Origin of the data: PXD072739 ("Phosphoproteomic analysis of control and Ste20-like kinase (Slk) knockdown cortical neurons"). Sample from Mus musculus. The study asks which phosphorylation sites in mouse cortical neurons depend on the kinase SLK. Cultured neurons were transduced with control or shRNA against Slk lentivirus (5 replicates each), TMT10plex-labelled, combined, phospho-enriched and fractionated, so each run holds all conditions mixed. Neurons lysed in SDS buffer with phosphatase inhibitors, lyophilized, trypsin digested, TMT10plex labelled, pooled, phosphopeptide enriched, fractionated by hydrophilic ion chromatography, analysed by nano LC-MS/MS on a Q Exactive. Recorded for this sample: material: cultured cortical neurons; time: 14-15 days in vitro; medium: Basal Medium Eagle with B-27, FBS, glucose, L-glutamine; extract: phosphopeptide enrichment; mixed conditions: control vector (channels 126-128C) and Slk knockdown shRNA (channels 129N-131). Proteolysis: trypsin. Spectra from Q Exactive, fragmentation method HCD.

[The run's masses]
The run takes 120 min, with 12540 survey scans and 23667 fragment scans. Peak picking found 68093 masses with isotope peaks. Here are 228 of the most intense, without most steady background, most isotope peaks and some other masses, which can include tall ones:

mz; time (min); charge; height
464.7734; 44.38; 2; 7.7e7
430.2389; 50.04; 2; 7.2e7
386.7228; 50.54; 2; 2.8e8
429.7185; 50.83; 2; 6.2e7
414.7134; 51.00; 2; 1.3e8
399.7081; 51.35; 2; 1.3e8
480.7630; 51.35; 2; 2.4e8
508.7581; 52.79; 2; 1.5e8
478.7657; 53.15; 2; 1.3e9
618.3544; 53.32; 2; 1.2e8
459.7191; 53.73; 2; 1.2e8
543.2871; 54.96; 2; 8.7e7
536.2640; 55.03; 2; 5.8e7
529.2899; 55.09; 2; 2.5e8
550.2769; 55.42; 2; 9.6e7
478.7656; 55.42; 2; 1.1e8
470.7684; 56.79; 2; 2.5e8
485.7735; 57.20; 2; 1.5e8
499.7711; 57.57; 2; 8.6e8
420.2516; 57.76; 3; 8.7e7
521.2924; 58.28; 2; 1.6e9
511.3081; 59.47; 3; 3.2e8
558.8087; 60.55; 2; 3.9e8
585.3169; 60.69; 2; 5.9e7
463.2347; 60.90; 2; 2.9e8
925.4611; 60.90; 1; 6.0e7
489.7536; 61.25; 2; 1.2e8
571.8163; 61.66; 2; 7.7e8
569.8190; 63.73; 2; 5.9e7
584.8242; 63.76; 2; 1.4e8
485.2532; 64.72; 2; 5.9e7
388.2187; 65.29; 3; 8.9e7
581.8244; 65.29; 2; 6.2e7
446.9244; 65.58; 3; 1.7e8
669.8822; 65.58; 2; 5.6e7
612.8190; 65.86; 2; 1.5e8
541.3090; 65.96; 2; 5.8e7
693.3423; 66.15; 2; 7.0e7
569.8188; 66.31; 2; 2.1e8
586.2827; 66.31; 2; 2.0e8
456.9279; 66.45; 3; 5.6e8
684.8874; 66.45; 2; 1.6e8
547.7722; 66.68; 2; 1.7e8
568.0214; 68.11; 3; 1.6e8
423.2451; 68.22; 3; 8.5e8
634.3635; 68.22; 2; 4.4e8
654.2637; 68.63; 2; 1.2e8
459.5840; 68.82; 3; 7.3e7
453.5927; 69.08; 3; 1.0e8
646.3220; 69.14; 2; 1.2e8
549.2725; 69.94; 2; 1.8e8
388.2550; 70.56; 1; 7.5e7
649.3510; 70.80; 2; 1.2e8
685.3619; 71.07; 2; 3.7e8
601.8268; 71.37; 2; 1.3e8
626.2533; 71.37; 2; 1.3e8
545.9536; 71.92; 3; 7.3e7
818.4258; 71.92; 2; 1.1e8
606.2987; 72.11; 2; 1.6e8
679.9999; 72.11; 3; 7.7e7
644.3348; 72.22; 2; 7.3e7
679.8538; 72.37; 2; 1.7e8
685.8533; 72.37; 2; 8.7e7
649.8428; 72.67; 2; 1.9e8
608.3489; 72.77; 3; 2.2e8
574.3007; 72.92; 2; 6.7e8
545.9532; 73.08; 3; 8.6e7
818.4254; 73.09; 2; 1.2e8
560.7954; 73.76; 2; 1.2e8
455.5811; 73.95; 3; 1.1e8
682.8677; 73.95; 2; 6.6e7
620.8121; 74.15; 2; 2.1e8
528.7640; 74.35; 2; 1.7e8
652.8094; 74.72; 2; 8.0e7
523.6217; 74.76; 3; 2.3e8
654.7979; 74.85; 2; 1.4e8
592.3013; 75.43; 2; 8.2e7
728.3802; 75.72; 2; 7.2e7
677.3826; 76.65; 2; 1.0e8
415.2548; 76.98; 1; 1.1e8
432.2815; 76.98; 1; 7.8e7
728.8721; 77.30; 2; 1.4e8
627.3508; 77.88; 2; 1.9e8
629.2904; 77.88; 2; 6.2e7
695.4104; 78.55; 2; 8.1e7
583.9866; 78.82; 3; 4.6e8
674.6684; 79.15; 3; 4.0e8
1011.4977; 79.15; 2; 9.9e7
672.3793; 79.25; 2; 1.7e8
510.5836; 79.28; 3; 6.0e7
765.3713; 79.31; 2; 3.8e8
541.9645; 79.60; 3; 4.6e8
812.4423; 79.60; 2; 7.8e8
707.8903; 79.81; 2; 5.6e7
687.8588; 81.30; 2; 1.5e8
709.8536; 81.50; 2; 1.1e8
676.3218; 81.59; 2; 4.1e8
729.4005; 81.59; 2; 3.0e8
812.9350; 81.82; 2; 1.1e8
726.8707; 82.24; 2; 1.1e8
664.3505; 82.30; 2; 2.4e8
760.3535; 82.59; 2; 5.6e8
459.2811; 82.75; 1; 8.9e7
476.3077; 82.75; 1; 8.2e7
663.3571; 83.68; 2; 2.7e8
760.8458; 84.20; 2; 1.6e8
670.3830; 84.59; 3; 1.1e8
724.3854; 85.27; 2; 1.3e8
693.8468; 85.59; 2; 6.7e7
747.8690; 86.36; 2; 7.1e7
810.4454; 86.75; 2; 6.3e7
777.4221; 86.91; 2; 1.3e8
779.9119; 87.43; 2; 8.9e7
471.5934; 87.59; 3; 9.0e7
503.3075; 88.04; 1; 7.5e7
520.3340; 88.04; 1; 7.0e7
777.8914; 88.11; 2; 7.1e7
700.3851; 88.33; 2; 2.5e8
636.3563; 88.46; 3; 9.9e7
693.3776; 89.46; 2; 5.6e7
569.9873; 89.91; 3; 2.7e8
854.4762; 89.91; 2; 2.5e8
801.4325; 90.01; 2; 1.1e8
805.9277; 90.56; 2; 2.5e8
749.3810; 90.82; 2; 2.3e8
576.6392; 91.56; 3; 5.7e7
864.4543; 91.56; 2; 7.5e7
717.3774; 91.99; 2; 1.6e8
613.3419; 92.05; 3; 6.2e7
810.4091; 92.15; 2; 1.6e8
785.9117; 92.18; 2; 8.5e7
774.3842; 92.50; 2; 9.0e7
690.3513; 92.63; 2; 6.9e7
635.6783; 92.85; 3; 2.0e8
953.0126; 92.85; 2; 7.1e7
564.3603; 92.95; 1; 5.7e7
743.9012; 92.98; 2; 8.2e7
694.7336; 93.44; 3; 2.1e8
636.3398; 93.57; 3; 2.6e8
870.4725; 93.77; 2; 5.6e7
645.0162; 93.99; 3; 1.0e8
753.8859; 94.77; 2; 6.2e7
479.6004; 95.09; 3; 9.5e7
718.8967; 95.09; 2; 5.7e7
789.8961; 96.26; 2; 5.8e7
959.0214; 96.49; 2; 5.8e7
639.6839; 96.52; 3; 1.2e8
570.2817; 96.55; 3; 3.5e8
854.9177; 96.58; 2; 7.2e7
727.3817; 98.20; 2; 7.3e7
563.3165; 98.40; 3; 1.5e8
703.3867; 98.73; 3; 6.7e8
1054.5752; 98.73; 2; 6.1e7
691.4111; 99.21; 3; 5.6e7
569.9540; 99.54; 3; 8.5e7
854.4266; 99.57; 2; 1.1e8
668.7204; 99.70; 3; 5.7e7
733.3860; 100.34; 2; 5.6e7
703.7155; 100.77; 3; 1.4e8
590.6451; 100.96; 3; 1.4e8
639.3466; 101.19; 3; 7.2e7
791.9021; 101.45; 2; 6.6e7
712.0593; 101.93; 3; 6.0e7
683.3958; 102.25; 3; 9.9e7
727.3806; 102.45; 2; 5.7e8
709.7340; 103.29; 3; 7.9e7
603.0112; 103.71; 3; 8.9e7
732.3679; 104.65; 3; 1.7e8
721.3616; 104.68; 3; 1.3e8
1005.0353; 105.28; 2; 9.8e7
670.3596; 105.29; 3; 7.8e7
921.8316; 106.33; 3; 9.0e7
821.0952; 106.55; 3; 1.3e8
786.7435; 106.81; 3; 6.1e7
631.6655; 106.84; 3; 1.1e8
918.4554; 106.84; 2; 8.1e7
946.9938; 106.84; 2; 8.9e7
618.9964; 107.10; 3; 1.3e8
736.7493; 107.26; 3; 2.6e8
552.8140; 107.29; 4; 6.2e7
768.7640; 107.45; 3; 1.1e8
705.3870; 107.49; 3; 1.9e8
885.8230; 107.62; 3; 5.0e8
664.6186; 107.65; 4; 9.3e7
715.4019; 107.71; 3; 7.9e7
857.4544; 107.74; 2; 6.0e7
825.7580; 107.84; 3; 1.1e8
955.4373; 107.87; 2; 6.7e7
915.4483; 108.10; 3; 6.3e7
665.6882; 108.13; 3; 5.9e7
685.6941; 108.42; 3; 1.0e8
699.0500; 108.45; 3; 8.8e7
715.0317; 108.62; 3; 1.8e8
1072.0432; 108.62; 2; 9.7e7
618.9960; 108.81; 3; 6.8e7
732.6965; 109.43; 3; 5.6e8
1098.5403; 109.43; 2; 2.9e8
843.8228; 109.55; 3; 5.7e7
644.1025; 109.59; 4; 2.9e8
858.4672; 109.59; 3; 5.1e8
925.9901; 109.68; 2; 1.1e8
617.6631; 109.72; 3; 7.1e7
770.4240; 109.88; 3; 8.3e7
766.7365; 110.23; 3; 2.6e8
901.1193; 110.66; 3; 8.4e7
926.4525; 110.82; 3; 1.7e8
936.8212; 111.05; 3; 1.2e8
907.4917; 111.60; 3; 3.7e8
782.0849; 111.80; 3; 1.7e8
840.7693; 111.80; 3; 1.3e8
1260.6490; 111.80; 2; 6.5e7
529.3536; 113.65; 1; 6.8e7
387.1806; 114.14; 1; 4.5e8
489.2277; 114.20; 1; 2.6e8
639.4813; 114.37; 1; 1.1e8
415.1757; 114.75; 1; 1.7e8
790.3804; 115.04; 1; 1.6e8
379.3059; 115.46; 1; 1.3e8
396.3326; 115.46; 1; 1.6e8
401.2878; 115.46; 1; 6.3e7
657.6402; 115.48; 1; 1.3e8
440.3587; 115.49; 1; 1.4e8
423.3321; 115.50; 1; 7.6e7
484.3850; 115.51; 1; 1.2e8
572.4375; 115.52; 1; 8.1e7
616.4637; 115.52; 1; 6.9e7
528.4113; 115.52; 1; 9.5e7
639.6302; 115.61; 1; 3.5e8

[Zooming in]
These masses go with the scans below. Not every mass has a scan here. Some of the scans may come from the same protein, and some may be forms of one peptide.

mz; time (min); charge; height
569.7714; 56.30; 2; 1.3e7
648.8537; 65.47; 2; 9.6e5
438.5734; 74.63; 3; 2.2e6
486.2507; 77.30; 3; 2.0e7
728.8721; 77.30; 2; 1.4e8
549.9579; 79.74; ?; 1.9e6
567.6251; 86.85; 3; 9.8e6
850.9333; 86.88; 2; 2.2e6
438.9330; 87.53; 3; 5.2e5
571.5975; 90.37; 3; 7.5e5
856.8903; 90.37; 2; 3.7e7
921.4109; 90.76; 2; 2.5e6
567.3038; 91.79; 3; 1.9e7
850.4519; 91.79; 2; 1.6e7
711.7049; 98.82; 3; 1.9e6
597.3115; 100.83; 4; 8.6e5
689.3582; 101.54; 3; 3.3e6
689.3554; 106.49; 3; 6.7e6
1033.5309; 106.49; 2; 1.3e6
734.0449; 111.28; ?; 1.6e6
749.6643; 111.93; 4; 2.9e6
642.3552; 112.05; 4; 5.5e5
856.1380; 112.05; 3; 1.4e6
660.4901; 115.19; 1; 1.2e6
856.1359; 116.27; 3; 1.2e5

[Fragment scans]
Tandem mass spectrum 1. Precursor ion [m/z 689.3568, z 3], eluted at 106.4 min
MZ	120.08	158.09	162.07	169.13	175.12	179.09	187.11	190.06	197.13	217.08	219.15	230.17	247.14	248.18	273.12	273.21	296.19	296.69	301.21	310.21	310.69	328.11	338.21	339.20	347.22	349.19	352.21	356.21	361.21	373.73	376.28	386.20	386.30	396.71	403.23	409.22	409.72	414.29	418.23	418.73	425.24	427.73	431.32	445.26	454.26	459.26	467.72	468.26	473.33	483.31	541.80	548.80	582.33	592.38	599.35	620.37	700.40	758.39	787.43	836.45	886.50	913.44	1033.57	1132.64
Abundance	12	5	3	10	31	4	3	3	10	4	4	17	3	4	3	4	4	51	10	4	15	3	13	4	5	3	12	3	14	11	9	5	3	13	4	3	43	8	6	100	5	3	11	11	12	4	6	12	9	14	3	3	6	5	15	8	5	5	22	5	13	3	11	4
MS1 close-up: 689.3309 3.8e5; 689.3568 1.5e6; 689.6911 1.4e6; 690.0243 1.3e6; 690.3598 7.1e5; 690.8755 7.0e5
Rank 1: [+229.1629]-AIS[+79.9663]HTDVFVSTPVLDR
Confidence in the match: confident, 98%
Other possibilities: nothing close
Protein: Protein shisa-6 (Shisa6, Q3UH99)
Marked peaks: 120.08 F immonium | 158.09 y1-NH3 | 169.13 PV-CO internal | 175.12 y1 | 187.11 VS internal | 197.13 PV internal | 217.08 TD internal | 219.15 VF-CO internal | 230.17 cleaved tag | 247.14 VF internal | 273.12 y2-NH3 | 273.21 a1 | 301.21 b1 | 310.21 PVL internal | 310.69 b4-H3PO4^2 | 361.21 b5-H3PO4^2 | 386.20 y3-NH3 | 386.30 a2 | 403.23 y3 | 414.29 b2 | 418.73 b6-H3PO4^2 | 425.24 PVLD internal | 467.72 b6^2 | 468.26 b7-H3PO4^2 | 483.31 b3-H3PO4 | 541.80 b8-H3PO4^2 | 582.33 y5-NH3 | 599.35 y5 | 620.37 b4-H3PO4 | 700.40 y6 | 787.43 y7 | 836.45 b6-H3PO4 | 886.50 y8 | 1033.57 y9 | 1132.64 y10

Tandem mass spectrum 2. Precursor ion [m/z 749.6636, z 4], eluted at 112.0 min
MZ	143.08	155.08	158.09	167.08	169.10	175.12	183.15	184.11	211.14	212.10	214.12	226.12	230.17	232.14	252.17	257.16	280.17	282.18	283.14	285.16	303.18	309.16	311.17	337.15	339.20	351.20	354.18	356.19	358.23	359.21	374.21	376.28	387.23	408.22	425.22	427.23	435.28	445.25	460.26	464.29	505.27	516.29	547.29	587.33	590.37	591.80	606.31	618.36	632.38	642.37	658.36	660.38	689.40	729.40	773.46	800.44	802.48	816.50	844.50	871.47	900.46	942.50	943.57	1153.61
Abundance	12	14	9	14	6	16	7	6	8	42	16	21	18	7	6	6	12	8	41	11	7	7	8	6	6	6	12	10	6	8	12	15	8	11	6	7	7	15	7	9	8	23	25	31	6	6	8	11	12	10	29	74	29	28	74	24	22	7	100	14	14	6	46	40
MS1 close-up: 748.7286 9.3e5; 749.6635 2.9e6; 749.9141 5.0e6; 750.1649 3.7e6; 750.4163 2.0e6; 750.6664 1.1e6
Rank 1: [+229.1629]-ETSLLAVPGALS[+79.9663]PLAIPNAAAAAAAAAAGR
Confidence in the match: confident, 99%
Other possibilities: nothing close
Protein: Polypyrimidine tract-binding protein 2 (Ptbp2, Q91Z31)
Marked peaks: 143.08 AA internal | 155.08 PG internal | 158.09 y1-NH3 | 175.12 y1 | 183.15 PL-CO internal | 184.11 PN-CO internal | 211.14 PL internal | 212.10 PN internal | 214.12 AAA internal | 226.12 PGA internal | 230.17 cleaved tag | 232.14 y2 | 282.18 PLA internal | 283.14 PNA internal | 285.16 AAAA internal | 303.18 y3 | 339.20 PGAL internal | 354.18 PNAA internal | 359.21 b1 | 374.21 y4 | 425.22 PNAAA internal | 445.25 y5 | 460.26 b2 | 516.29 y6 | 547.29 b3 | 587.33 y7 | 632.38 a4 | 642.37 b4-H2O | 658.36 y8 | 660.38 b4 | 729.40 y9 | 773.46 b5 | 800.44 y10 | 844.50 b6 | 871.47 y11 | 943.57 b7 | 1153.61 y14

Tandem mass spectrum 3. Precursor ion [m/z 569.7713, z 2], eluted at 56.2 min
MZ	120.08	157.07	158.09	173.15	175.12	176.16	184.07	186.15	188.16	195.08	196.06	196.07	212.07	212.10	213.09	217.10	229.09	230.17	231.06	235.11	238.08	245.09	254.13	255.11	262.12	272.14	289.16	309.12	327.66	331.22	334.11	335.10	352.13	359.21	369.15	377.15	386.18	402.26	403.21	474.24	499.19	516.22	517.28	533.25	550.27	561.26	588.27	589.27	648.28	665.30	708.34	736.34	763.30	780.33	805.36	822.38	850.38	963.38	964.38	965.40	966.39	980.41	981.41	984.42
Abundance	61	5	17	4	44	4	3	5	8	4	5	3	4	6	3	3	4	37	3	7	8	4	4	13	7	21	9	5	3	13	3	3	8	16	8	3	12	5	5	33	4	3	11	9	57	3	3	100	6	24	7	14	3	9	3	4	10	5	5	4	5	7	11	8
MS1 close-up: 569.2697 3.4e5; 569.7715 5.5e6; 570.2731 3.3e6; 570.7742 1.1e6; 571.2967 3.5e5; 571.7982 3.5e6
Rank 1: [+229.1629]-EDDFNNR
Confidence in the match: confident, 99%
Other possibilities: nothing close
Protein: Mitochondrial disaggregase (Clpb, Q60649)
Marked peaks: 120.08 F immonium | 158.09 y1-NH3 | 175.12 y1 | 229.09 NN internal | 230.17 cleaved tag | 231.06 DD internal | 262.12 FN internal | 272.14 y2-NH3 | 289.16 y2 | 331.22 a1 | 359.21 b1 | 377.15 DFN internal | 386.18 y3-NH3 | 403.21 y3 | 474.24 b2 | 533.25 y4-NH3 | 550.27 y4 | 561.26 parent-NH3^2 | 589.27 b3 | 648.28 y5-NH3 | 665.30 y5 | 708.34 a4 | 736.34 b4 | 763.30 y6-NH3 | 780.33 y6 | 822.38 a5 | 850.38 b5

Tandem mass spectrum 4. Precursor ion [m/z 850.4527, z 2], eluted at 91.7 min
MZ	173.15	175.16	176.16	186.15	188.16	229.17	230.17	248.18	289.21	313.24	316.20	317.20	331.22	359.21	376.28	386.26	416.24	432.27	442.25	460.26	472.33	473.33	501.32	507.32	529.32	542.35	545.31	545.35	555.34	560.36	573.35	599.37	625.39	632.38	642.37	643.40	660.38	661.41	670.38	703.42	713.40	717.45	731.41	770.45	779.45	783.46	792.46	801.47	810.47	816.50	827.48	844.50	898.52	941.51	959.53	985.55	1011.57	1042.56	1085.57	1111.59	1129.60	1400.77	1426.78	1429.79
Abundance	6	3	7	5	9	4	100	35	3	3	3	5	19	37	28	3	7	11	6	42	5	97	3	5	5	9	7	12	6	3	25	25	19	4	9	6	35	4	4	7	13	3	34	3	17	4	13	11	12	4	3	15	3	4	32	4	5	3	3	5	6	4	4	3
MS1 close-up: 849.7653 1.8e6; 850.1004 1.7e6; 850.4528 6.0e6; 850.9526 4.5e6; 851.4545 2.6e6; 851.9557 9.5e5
Rank 1: [+229.1629]-ETISAIDT[+79.9663]SPK[+229.1629]
Confidence in the match: tentative, 50%
Other possibilities: [+229.1629]-ETISAIDTS[+79.9663]PK[+229.1629] (tentative, 45%)
Same sequence; the site is what is uncertain.
Protein: Protein shisa-6 (Shisa6, Q3UH99)
Marked peaks under the best match: 230.17 cleaved tag | 331.22 a1 | 359.21 b1 | 376.28 y1 | 432.27 a2 | 442.25 b2-H2O | 460.26 b2 | 473.33 y2 | 542.35 y3-H2O | 545.35 a3 | 555.34 b3-H2O | 560.36 y3 | 573.35 b3 | 632.38 a4 | 642.37 b4-H2O | 643.40 y4-H3PO4 | 660.38 b4 | 703.42 a5 | 713.40 b5-H2O | 731.41 b5 | 801.47 parent-H3PO4^2 | 816.50 a6 | 844.50 b6 | 941.51 b7-H2O | 959.53 b7 | 1042.56 b8-H3PO4 | 1129.60 b9-H3PO4

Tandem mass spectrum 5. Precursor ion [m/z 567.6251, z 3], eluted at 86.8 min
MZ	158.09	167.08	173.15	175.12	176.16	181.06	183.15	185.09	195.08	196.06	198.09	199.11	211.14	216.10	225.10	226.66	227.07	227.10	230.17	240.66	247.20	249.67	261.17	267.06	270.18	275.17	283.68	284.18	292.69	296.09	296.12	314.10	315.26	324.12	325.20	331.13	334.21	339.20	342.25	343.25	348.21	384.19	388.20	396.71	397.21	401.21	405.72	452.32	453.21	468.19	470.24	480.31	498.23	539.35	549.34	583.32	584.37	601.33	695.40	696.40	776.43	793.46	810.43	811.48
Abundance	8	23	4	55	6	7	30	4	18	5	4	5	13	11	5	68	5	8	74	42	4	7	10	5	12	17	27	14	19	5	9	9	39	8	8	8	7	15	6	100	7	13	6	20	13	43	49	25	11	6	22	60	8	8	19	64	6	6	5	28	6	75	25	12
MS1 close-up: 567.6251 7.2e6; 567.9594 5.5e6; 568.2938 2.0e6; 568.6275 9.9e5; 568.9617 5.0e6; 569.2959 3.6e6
Rank 1: [+229.1629]-LHSQDPLLS[+79.9663]PER
Confidence in the match: confident, 99%
Other possibilities: nothing close
Protein: Protein shisa-6 (Shisa6, Q3UH99)
Marked peaks: 158.09 y1-NH3 | 175.12 y1 | 183.15 PL-CO internal | 198.09 SQ-H2O internal | 199.11 PE-CO internal | 211.14 PL internal | 216.10 SQ internal | 225.10 HS internal | 227.10 PE internal | 230.17 cleaved tag | 240.66 b2^2 | 275.17 b3-H2O^2 | 284.18 b3^2 | 315.26 a1 | 331.13 SQD internal | 339.20 b4-H2O^2 | 343.25 b1 | 348.21 b4^2 | 384.19 y3-NH3 | 396.71 b5-H2O^2 | 397.21 b5-NH3^2 | 401.21 y3 | 405.72 b5^2 | 452.32 a2 | 468.19 HSQD internal | 470.24 y4-H3PO4 | 480.31 b2 | 539.35 a3 | 549.34 b3-H2O | 583.32 y5-H3PO4 | 695.40 b4 | 696.40 y6-H3PO4 | 793.46 y7-H3PO4 | 810.43 b5

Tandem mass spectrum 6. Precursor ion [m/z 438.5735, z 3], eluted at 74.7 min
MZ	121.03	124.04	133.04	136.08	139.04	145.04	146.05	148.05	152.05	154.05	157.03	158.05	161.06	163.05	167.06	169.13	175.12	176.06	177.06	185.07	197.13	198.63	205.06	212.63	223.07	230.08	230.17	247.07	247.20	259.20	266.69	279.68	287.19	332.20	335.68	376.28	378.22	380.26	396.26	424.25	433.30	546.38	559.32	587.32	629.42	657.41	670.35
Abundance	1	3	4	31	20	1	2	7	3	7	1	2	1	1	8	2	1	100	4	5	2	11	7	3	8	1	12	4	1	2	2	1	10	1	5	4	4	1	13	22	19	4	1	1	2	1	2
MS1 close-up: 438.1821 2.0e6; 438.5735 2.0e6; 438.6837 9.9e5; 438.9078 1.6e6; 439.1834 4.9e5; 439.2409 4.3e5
Rank 1: [+229.1629]-GHYT[+79.9663]IGK[+229.1629]
Confidence in the match: confident, 99%
Other possibilities: nothing close
Protein: Tubulin alpha-1A chain (Tuba1a, P68369) (or a close relative)
Marked peaks: 136.08 Y immonium | 212.63 b2^2 | 230.17 cleaved tag | 259.20 a1 | 287.19 b1 | 335.68 b4-H3PO4^2 | 376.28 y1 | 396.26 a2 | 424.25 b2 | 433.30 y2 | 546.38 y3 | 559.32 a3 | 587.32 b3 | 629.42 y4-H3PO4 | 670.35 b4-H3PO4

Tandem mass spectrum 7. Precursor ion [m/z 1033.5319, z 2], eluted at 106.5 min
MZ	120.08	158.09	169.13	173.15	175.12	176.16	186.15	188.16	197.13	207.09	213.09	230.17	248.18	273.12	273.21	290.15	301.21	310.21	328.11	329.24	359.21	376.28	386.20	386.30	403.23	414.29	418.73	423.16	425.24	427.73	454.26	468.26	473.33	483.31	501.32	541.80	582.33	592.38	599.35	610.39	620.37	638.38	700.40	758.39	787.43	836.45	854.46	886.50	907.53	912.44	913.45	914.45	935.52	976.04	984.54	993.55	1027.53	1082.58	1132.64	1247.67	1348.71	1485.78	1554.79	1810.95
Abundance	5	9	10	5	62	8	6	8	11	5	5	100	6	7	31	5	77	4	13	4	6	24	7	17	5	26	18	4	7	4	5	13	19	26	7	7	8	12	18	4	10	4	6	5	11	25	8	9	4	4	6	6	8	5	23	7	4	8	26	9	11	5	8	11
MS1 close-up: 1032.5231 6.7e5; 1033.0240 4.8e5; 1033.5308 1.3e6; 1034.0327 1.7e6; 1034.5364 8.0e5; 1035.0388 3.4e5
The same neutral mass as scan 1, in a different charge state and at about the same time. The peaks in common include that scan's b2, y1, y3, y5, y6, y7, y8 and y10.
Rank 1: [+229.1629]-AIS[+79.9663]HTDVFVSTPVLDR
Confidence in the match: leaning, 80%
Other possibilities: [+229.1629]-AISHT[+79.9663]DVFVSTPVLDR (doubtful, 20%)
Same sequence; the site is what is uncertain.
Protein: Protein shisa-6 (Shisa6, Q3UH99)
Marked peaks under the best match: 120.08 F immonium | 158.09 y1-NH3 | 169.13 PV-CO internal | 175.12 y1 | 197.13 PV internal | 230.17 cleaved tag | 273.12 y2-NH3 | 273.21 a1 | 290.15 y2 | 301.21 b1 | 310.21 PVL internal | 386.20 y3-NH3 | 386.30 a2 | 403.23 y3 | 414.29 b2 | 425.24 PVLD internal | 483.31 b3-H3PO4 | 541.80 b8-H3PO4^2 | 582.33 y5-NH3 | 599.35 y5 | 620.37 b4-H3PO4 | 700.40 y6 | 787.43 y7 | 836.45 b6-H3PO4 | 886.50 y8 | 935.52 b7-H3PO4 | 984.54 parent-H3PO4^2 | 1082.58 b8-H3PO4 | 1132.64 y10 | 1247.67 y11 | 1348.71 y12 | 1485.78 y13 | 1554.79 y14-H3PO4

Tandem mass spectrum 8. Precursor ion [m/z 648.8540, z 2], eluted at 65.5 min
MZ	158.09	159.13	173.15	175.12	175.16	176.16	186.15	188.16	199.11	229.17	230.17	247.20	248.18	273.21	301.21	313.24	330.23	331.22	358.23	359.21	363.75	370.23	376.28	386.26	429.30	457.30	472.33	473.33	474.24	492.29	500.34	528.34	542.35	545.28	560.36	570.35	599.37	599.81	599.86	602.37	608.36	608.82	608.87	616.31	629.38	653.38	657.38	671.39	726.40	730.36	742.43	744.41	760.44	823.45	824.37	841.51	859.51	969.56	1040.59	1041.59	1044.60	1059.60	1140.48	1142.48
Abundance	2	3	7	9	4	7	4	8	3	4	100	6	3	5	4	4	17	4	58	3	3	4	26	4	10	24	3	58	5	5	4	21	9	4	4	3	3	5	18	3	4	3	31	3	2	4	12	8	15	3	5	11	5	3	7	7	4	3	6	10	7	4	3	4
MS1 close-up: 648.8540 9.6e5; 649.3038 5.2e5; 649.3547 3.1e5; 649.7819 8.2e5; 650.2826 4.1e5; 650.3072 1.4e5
Rank 1: [+229.1629]-QVAES[+79.9663]PK[+229.1629]
Confidence in the match: confident, 99%
Other possibilities: nothing close
Protein: Zinc fingers and homeoboxes protein 2 (Zhx2, Q8C0C0)
Marked peaks: 230.17 cleaved tag | 330.23 a1 | 358.23 b1 | 376.28 y1 | 429.30 a2 | 457.30 b2 | 473.33 y2 | 500.34 a3 | 528.34 b3 | 542.35 y3-H3PO4 | 599.86 parent-H3PO4^2 | 629.38 a4 | 657.38 b4 | 671.39 y4-H3PO4 | 726.40 b5-H3PO4 | 742.43 y5-H3PO4 | 823.45 b6-H3PO4

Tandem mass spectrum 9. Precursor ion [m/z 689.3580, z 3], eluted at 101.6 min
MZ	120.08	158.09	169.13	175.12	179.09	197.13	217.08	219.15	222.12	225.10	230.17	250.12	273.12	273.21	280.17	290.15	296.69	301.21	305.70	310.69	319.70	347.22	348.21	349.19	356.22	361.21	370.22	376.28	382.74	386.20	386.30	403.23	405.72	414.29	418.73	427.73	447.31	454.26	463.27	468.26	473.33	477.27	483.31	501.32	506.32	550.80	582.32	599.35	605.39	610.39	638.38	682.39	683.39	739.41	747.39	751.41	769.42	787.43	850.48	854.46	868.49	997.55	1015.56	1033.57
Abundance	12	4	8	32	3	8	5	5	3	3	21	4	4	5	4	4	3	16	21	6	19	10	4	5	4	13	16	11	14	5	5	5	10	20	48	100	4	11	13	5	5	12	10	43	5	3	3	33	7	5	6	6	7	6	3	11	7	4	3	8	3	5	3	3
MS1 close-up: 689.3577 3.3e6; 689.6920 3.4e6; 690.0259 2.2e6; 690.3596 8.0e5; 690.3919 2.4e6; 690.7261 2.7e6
Same precursor as scan 1, but 5 min earlier. A modification may sit on another residue here, which would move the fragments between the two sites. Shared peaks include scan 1's b1, b2, y1, y3 and y5.
Rank 1: [+229.1629]-AISHTDVFVST[+79.9663]PVLDR
Confidence in the match: fairly confident, 90%
Other possibilities: [+229.1629]-AISHTDVFVS[+79.9663]TPVLDR (doubtful, 5%)
Same sequence; the site is what is uncertain.
Protein: Protein shisa-6 (Shisa6, Q3UH99)
Marked peaks under the best match: 120.08 F immonium | 158.09 y1-NH3 | 169.13 PV-CO internal | 175.12 y1 | 197.13 PV internal | 217.08 TD internal | 225.10 SH internal | 230.17 cleaved tag | 273.12 y2-NH3 | 273.21 a1 | 290.15 y2 | 301.21 b1 | 310.69 b4-H2O^2 | 319.70 b4^2 | 361.21 b5-H2O^2 | 370.22 b5^2 | 386.20 y3-NH3 | 386.30 a2 | 403.23 y3 | 414.29 b2 | 418.73 b6-H2O^2 | 427.73 b6^2 | 468.26 b7-H2O^2 | 473.33 a3 | 477.27 b7^2 | 483.31 b3-H2O | 501.32 b3 | 550.80 b8^2 | 582.32 y5-NH3 | 599.35 y5 | 610.39 a4 | 638.38 b4 | 682.39 y6-H3PO4 | 769.42 y7-H3PO4 | 854.46 b6 | 868.49 y8-H3PO4 | 1015.56 y9-H3PO4

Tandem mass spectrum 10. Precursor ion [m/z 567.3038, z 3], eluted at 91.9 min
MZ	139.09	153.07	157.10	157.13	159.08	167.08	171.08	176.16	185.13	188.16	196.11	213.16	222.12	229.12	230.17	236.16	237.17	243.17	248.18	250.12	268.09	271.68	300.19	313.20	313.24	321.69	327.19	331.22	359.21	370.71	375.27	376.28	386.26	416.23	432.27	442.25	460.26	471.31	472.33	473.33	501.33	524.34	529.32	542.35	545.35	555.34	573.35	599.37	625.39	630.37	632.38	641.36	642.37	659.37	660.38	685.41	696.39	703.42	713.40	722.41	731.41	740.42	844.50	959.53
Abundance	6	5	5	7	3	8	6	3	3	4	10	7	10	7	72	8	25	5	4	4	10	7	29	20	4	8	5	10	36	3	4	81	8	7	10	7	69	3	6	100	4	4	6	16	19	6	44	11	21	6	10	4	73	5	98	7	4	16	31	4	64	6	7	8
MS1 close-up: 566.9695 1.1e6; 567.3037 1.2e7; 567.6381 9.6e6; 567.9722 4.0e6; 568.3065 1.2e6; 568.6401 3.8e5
Rank 1: [+229.1629]-ETISAIDTS[+79.9663]PK[+229.1629]
Confidence in the match: confident, 98%
Other possibilities: nothing close
Protein: Protein shisa-6 (Shisa6, Q3UH99)
Marked peaks: 157.13 AI-CO internal | 159.08 SA internal | 185.13 AI internal | 229.12 ID internal | 230.17 cleaved tag | 237.17 y2^2 | 271.68 y3-H3PO4^2 | 331.22 a1 | 359.21 b1 | 376.28 y1 | 432.27 a2 | 442.25 b2-H2O | 460.26 b2 | 473.33 y2 | 542.35 y3-H3PO4 | 545.35 a3 | 555.34 b3-H2O | 573.35 b3 | 632.38 a4 | 642.37 b4-H2O | 660.38 b4 | 703.42 a5 | 713.40 b5-H2O | 731.41 b5 | 844.50 b6 | 959.53 b7

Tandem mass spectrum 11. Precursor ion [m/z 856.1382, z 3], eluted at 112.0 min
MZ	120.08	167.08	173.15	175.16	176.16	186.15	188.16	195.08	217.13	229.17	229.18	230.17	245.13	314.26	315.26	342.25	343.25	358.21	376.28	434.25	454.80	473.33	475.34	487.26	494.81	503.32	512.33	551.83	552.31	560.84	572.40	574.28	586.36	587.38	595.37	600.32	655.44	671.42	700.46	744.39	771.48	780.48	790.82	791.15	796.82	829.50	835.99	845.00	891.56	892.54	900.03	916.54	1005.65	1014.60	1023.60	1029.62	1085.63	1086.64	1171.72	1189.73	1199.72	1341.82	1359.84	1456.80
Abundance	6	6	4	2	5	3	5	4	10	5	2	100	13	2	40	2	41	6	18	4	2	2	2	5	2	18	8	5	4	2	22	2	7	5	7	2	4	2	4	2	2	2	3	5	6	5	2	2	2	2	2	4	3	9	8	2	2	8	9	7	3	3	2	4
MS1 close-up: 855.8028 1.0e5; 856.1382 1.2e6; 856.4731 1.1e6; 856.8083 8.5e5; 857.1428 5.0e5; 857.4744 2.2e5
Rank 1: [+229.1629]-IPFLESLGLPS[+79.9663]PPRT[+79.9663]PVK[+229.1629]
Confidence in the match: confident, 98%
Other possibilities: nothing close
Protein: Anion exchange protein (Slc4a4, E9Q8N8)
Marked peaks: 120.08 F immonium | 230.17 cleaved tag | 315.26 a1 | 343.25 b1 | 358.21 PFL internal | 376.28 y1 | 454.80 y6-H3PO4^2 | 475.34 y2 | 487.26 PFLE internal | 503.32 y7-H3PO4^2 | 552.31 y7^2 | 572.40 y3 | 574.28 PFLES internal | 587.38 b3 | 655.44 y4-H3PO4 | 700.46 b4 | 829.50 b5 | 916.54 b6 | 1005.65 y7-H3PO4 | 1029.62 b7 | 1086.64 b8 | 1199.72 b9

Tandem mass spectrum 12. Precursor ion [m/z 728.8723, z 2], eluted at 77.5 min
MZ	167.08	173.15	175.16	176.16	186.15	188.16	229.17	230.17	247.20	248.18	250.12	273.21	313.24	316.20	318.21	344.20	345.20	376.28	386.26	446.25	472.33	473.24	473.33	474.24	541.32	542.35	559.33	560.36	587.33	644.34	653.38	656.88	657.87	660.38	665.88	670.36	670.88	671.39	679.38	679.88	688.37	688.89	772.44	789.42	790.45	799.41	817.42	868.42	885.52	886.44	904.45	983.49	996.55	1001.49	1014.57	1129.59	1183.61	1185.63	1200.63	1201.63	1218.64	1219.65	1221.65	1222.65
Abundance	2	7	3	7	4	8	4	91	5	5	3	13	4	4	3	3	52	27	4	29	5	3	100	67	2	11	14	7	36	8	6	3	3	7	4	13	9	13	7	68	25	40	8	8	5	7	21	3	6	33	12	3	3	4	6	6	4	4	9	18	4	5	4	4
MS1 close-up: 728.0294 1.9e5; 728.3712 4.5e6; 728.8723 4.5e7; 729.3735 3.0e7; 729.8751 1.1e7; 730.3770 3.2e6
Rank 1: [+229.1629]-DELTES[+79.9663]PK[+229.1629]
Confidence in the match: confident, 99%
Other possibilities: nothing close
Protein: SERPINE1 mRNA-binding protein 1 (Serbp1, Q9CY58)
Marked peaks: 230.17 cleaved tag | 345.20 b1 | 376.28 y1 | 446.25 a2 | 473.33 y2 | 474.24 b2 | 542.35 y3-H3PO4 | 559.33 a3 | 587.33 b3 | 660.38 a4 | 670.36 b4-H2O | 671.39 y4-H3PO4 | 679.88 parent-H3PO4^2 | 688.37 b4 | 772.44 y5-H3PO4 | 789.42 a5 | 799.41 b5-H2O | 817.42 b5 | 885.52 y6-H3PO4 | 886.44 b6-H3PO4 | 1014.57 y7-H3PO4

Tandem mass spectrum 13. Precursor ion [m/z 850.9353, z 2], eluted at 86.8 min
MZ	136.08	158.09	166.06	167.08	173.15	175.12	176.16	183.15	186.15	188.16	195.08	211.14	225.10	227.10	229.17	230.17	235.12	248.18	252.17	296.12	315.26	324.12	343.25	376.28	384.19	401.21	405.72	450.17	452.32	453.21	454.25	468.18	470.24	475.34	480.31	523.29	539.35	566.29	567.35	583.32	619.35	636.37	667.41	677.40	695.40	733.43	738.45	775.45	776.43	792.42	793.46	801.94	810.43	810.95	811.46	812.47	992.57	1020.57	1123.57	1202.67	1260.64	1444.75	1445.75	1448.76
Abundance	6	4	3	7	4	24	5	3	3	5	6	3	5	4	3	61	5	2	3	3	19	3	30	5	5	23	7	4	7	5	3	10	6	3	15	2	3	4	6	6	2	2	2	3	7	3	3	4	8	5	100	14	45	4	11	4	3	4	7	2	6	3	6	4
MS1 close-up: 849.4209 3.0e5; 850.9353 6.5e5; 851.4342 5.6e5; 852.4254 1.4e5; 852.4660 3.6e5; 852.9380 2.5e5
The same neutral mass as scan 5, at another charge and at about the same time. Recurring here: scan 5's b1, b2, b4, b5, y1 and y3.
Rank 1: [+229.1629]-LHSQDPLLS[+79.9663]PER
Confidence in the match: confident, 99%
Other possibilities: nothing close
Protein: Protein shisa-6 (Shisa6, Q3UH99)
Marked peaks: 158.09 y1-NH3 | 175.12 y1 | 183.15 PL-CO internal | 211.14 PL internal | 225.10 HS internal | 227.10 PE internal | 230.17 cleaved tag | 315.26 a1 | 343.25 b1 | 384.19 y3-NH3 | 401.21 y3 | 452.32 a2 | 454.25 b6^2 | 468.18 HSQD internal | 470.24 y4-H3PO4 | 480.31 b2 | 539.35 a3 | 567.35 b3 | 583.32 y5-H3PO4 | 667.41 a4 | 677.40 b4-H2O | 695.40 b4 | 792.42 b5-H2O | 793.46 y7-H3PO4 | 801.94 parent-H3PO4^2 | 810.43 b5 | 992.57 a7 | 1020.57 b7 | 1123.57 y10-H3PO4 | 1202.67 b9-H3PO4 | 1260.64 y11-H3PO4

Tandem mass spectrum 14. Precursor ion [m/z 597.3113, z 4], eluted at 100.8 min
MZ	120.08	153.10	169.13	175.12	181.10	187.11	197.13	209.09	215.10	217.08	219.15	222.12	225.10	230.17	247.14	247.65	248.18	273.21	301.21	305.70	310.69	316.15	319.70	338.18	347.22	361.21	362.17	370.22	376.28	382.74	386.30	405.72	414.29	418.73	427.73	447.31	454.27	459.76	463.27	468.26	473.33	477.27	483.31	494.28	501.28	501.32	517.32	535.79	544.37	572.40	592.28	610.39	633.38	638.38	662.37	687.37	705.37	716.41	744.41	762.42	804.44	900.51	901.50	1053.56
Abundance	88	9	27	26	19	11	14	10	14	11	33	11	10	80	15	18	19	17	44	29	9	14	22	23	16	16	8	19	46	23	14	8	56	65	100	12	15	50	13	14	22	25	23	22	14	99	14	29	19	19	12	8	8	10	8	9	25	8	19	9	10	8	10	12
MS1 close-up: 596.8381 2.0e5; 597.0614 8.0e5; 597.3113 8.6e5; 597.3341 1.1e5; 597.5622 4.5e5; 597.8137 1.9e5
Rank 1: [+229.1629]-AISHTDVFVST[+79.9663]PVLDRYR picked at isotope +1
Confidence in the match: leaning, 70%
Other possibilities: [+229.1629]-AISHT[+79.9663]DVFVSTPVLDRYR picked at isotope +1 (doubtful, 25%)
Same sequence; the site is what is uncertain.
Protein: Protein shisa-6 (Shisa6, Q3UH99)
Marked peaks under the best match: 120.08 F immonium | 169.13 PV-CO internal | 175.12 y1 | 187.11 VS internal | 197.13 PV internal | 215.10 DV internal | 217.08 TD internal | 219.15 VF-CO internal | 225.10 SH internal | 230.17 cleaved tag | 247.14 VF internal | 247.65 y3^2 | 273.21 a1 | 301.21 b1 | 310.69 b4-H2O^2 | 316.15 TDV internal | 319.70 b4^2 | 338.18 y2 | 361.21 b5-H2O^2 | 362.17 DVF internal | 370.22 b5^2 | 386.30 a2 | 414.29 b2 | 418.73 b6-H2O^2 | 427.73 b6^2 | 459.76 y7^2 | 468.26 b7-H2O^2 | 473.33 a3 | 477.27 b7^2 | 483.31 b3-H2O | 494.28 y3 | 501.28 y8-H3PO4^2 | 501.32 b3 | 592.28 y4-NH3 | 610.39 a4 | 638.38 b4 | 705.37 y5-NH3 | 804.44 y6-NH3 | 900.51 y7-H2O | 901.50 y7-NH3

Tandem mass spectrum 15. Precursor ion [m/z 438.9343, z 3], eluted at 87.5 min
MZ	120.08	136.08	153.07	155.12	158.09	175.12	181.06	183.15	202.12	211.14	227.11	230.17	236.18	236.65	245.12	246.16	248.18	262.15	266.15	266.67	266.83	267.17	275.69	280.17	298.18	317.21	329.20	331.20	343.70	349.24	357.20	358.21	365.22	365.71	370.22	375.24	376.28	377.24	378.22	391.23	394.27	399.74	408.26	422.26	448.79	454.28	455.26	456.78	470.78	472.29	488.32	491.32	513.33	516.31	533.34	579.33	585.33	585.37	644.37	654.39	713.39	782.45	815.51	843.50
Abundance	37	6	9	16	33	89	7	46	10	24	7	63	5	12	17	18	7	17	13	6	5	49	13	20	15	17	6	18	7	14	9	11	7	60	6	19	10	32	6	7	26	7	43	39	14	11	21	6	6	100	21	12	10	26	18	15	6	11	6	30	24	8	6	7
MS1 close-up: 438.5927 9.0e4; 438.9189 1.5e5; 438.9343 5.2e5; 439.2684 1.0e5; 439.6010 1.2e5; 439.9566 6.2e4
Rank 1: unassigned

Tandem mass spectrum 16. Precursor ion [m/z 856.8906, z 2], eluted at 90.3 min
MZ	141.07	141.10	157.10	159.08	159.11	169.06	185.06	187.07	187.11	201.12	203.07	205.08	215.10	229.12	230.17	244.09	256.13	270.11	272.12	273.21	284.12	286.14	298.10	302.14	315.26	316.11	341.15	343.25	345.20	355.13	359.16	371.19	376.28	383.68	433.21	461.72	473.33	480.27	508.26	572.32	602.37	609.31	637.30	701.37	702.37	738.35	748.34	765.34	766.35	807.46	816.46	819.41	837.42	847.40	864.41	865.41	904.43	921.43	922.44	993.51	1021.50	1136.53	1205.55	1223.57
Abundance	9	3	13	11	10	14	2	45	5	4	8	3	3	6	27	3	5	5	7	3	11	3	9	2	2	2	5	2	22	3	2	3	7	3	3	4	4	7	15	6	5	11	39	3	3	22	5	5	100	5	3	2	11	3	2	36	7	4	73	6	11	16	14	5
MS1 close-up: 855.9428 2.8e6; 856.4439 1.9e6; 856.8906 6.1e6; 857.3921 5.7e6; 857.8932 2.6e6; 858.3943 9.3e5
Rank 1: [+229.1629]-DYEEVGVDSVEGEG
Confidence in the match: confident, 99%
Other possibilities: nothing close
Protein: Tubulin alpha-1A chain (Tuba1a, P68369) (or a close relative)
Marked peaks: 157.10 VG internal | 159.11 SV-CO internal | 185.06 DS-H2O internal | 187.07 y2-H2O | 187.11 SV internal | 201.12 EV-CO internal | 203.07 DS internal | 205.08 y2 | 215.10 VD internal | 229.12 EV internal | 230.17 cleaved tag | 244.09 y3-H2O | 272.12 GVD internal | 284.12 VDS-H2O internal | 286.14 EVG internal | 298.10 EGE-H2O internal | 302.14 VDS internal | 316.11 EGE internal | 345.20 b1 | 359.16 GVDS internal | 371.19 VGVD internal | 480.27 a2 | 508.26 b2 | 609.31 a3 | 637.30 b3 | 738.35 a4 | 748.34 b4-H2O | 766.35 b4 | 837.42 a5 | 847.40 b5-H2O | 865.41 b5 | 904.43 b6-H2O | 922.44 b6 | 993.51 a7 | 1021.50 b7 | 1136.53 b8 | 1205.55 b9-H2O | 1223.57 b9

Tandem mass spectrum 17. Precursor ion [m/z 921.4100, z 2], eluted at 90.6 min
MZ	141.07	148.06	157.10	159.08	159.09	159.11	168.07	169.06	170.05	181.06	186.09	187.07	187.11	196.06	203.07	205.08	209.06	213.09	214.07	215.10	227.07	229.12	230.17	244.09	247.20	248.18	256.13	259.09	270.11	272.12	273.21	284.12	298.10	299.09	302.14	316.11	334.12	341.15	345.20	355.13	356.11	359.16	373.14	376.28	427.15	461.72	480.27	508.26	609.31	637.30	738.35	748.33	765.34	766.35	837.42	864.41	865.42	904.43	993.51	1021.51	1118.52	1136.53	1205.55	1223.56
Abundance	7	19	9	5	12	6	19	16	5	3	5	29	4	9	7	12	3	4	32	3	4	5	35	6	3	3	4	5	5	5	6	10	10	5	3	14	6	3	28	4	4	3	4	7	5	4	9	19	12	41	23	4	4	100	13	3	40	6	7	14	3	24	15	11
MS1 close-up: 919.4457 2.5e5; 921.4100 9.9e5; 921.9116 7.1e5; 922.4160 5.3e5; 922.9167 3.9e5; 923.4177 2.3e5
Relative to scan 16, the neutral mass is about 129.04 Da heavier. The peaks in common include that scan's b1, b2, b3, b4, b5, b7, b8 and b9. Moved by the same mass: scan 16's y2 to 334.12 (y3 here).
Rank 1: [+229.1629]-DYEEVGVDSVEGEGE
Confidence in the match: confident, 99%
Other possibilities: nothing close
Protein: Tubulin alpha-1A chain (Tuba1a, P68369) (or a close relative)
Marked peaks: 148.06 y1 | 157.10 VG internal | 159.11 SV-CO internal | 187.07 y2-H2O | 187.11 SV internal | 203.07 DS internal | 205.08 y2 | 215.10 VD internal | 229.12 EV internal | 230.17 cleaved tag | 244.09 GEG internal | 259.09 EE internal | 272.12 GVD internal | 284.12 VDS-H2O internal | 302.14 VDS internal | 316.11 y3-H2O | 334.12 y3 | 345.20 b1 | 359.16 GVDS internal | 373.14 y4-H2O | 480.27 a2 | 508.26 b2 | 609.31 a3 | 637.30 b3 | 738.35 a4 | 748.33 b4-H2O | 766.35 b4 | 837.42 a5 | 865.42 b5 | 904.43 b6-H2O | 993.51 a7 | 1021.51 b7 | 1118.52 b8-H2O | 1136.53 b8 | 1205.55 b9-H2O | 1223.56 b9

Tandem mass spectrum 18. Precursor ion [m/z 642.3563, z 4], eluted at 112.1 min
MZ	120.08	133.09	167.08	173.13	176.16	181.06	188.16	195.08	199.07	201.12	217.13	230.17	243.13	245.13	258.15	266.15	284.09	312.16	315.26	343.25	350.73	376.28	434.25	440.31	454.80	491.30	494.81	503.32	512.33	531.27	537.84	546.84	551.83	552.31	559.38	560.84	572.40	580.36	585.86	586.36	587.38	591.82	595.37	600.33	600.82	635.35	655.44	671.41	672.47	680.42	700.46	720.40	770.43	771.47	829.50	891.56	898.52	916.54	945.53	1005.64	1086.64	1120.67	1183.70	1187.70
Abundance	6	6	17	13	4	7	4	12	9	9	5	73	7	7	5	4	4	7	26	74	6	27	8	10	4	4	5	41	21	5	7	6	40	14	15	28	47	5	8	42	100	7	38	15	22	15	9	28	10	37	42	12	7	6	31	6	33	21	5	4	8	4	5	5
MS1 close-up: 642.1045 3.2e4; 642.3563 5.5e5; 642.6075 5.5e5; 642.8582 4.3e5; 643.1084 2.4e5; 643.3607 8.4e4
Same neutral mass as scan 11, in a different charge state and at about the same time. Recurring here: scan 11's b3, b4, b5, b6, b8, y1, y3 and y7^2.
Rank 1: [+229.1629]-IPFLESLGLPS[+79.9663]PPRT[+79.9663]PVK[+229.1629]
Confidence in the match: confident, 99%
Other possibilities: nothing close
Protein: Anion exchange protein (Slc4a4, E9Q8N8)
Marked peaks: 120.08 F immonium | 173.13 SL-CO internal | 201.12 SL internal | 217.13 PF-CO internal | 230.17 cleaved tag | 243.13 LE internal | 245.13 PF internal | 258.15 SLG internal | 315.26 a1 | 343.25 b1 | 376.28 y1 | 440.31 b2 | 454.80 y6-H3PO4^2 | 503.32 y7-H3PO4^2 | 552.31 y7^2 | 559.38 a3 | 572.40 y3 | 587.38 b3 | 635.35 y9-H3PO4^2 | 655.44 y4-H3PO4 | 672.47 a4 | 700.46 b4 | 720.40 y11-H3PO4^2 | 829.50 b5 | 898.52 b6-H2O | 916.54 b6 | 1005.64 y7-H3PO4 | 1086.64 b8

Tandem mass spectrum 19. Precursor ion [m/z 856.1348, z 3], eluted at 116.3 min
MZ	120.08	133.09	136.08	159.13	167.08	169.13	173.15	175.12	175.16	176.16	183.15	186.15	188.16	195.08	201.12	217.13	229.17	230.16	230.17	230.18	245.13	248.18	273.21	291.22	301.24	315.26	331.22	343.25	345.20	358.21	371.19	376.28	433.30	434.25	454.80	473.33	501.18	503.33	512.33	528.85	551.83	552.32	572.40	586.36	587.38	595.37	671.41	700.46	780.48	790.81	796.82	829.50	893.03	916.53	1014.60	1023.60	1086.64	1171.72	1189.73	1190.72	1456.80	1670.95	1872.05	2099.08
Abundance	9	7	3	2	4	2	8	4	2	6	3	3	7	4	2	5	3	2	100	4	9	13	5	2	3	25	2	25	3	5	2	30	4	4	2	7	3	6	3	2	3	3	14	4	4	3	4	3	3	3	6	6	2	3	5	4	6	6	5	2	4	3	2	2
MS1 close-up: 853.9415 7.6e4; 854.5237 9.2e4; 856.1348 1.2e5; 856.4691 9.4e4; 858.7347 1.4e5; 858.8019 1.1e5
Same precursor as scan 11, but 4 min later. The peaks in common include that scan's b3, b4, b5, b6, b8, y1, y3 and y7^2.
Rank 1: [+229.1629]-IPFLESLGLPS[+79.9663]PPRT[+79.9663]PVK[+229.1629]
Confidence in the match: fairly confident, 90%
Other possibilities: [+229.1629]-IPFLES[+79.9663]LGLPSPPRT[+79.9663]PVK[+229.1629] (doubtful, 5%)
Same sequence; the site is what is uncertain.
Protein: Anion exchange protein (Slc4a4, E9Q8N8)
Marked peaks under the best match: 120.08 F immonium | 230.17 cleaved tag | 315.26 a1 | 343.25 b1 | 358.21 PFL internal | 376.28 y1 | 454.80 y6-H3PO4^2 | 503.33 y7-H3PO4^2 | 552.32 y7^2 | 572.40 y3 | 587.38 b3 | 700.46 b4 | 829.50 b5 | 916.53 b6 | 1086.64 b8

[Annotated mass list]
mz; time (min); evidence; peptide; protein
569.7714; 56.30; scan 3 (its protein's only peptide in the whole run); [+229.1629]-EDDFNNR; Clpb (rests on one peptide)
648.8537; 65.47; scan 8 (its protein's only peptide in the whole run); [+229.1629]-QVAES[+79.9663]PK[+229.1629]; Zhx2 (rests on one peptide)
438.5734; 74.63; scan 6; [+229.1629]-GHYT[+79.9663]IGK[+229.1629]; Tuba1a (or a close relative)
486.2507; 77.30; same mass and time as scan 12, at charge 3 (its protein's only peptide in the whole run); [+229.1629]-DELTES[+79.9663]PK[+229.1629]; Serbp1 (rests on one peptide)
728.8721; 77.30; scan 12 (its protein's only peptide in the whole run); [+229.1629]-DELTES[+79.9663]PK[+229.1629]; Serbp1 (rests on one peptide)
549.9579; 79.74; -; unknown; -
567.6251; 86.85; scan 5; [+229.1629]-LHSQDPLLS[+79.9663]PER; Shisa6
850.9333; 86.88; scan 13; [+229.1629]-LHSQDPLLS[+79.9663]PER; Shisa6
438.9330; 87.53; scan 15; unknown; -
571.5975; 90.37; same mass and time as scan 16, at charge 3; [+229.1629]-DYEEVGVDSVEGEG; Tuba1a (or a close relative)
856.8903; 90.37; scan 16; [+229.1629]-DYEEVGVDSVEGEG; Tuba1a (or a close relative)
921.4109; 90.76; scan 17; [+229.1629]-DYEEVGVDSVEGEGE; Tuba1a (or a close relative)
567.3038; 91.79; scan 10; [+229.1629]-ETISAIDTS[+79.9663]PK[+229.1629]; Shisa6
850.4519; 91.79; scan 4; [+229.1629]-ETISAIDT[+79.9663]SPK[+229.1629] (site uncertain); Shisa6
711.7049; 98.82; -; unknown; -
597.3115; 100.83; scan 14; [+229.1629]-AISHTDVFVST[+79.9663]PVLDRYR picked at isotope +1 (site uncertain); Shisa6
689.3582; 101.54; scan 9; [+229.1629]-AISHTDVFVST[+79.9663]PVLDR (site uncertain); Shisa6
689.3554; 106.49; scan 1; [+229.1629]-AIS[+79.9663]HTDVFVSTPVLDR; Shisa6
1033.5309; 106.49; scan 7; [+229.1629]-AIS[+79.9663]HTDVFVSTPVLDR (site uncertain); Shisa6
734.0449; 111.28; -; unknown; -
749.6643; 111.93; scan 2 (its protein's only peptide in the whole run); [+229.1629]-ETSLLAVPGALS[+79.9663]PLAIPNAAAAAAAAAAGR; Ptbp2 (rests on one peptide)
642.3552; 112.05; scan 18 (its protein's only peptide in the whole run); [+229.1629]-IPFLESLGLPS[+79.9663]PPRT[+79.9663]PVK[+229.1629]; Slc4a4 (rests on one peptide)
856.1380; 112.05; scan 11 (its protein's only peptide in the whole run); [+229.1629]-IPFLESLGLPS[+79.9663]PPRT[+79.9663]PVK[+229.1629]; Slc4a4 (rests on one peptide)
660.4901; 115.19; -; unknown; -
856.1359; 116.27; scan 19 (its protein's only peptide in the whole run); [+229.1629]-IPFLESLGLPS[+79.9663]PPRT[+79.9663]PVK[+229.1629] (site uncertain); Slc4a4 (rests on one peptide)

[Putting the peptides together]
- Scans 1, 4, 5, 7, 9, 10, 13 and 14: 4 peptides of Protein shisa-6 (Shisa6, Q3UH99). These scans cover residues 239-249, 426-437 and 448-465 of its 525 residues.
- Scans 6, 16 and 17: 3 peptides of Tubulin alpha-1A chain (Tuba1a, P68369). These scans cover residues 106-112 and 431-445 of its 451 residues. Each could also come from a close relative.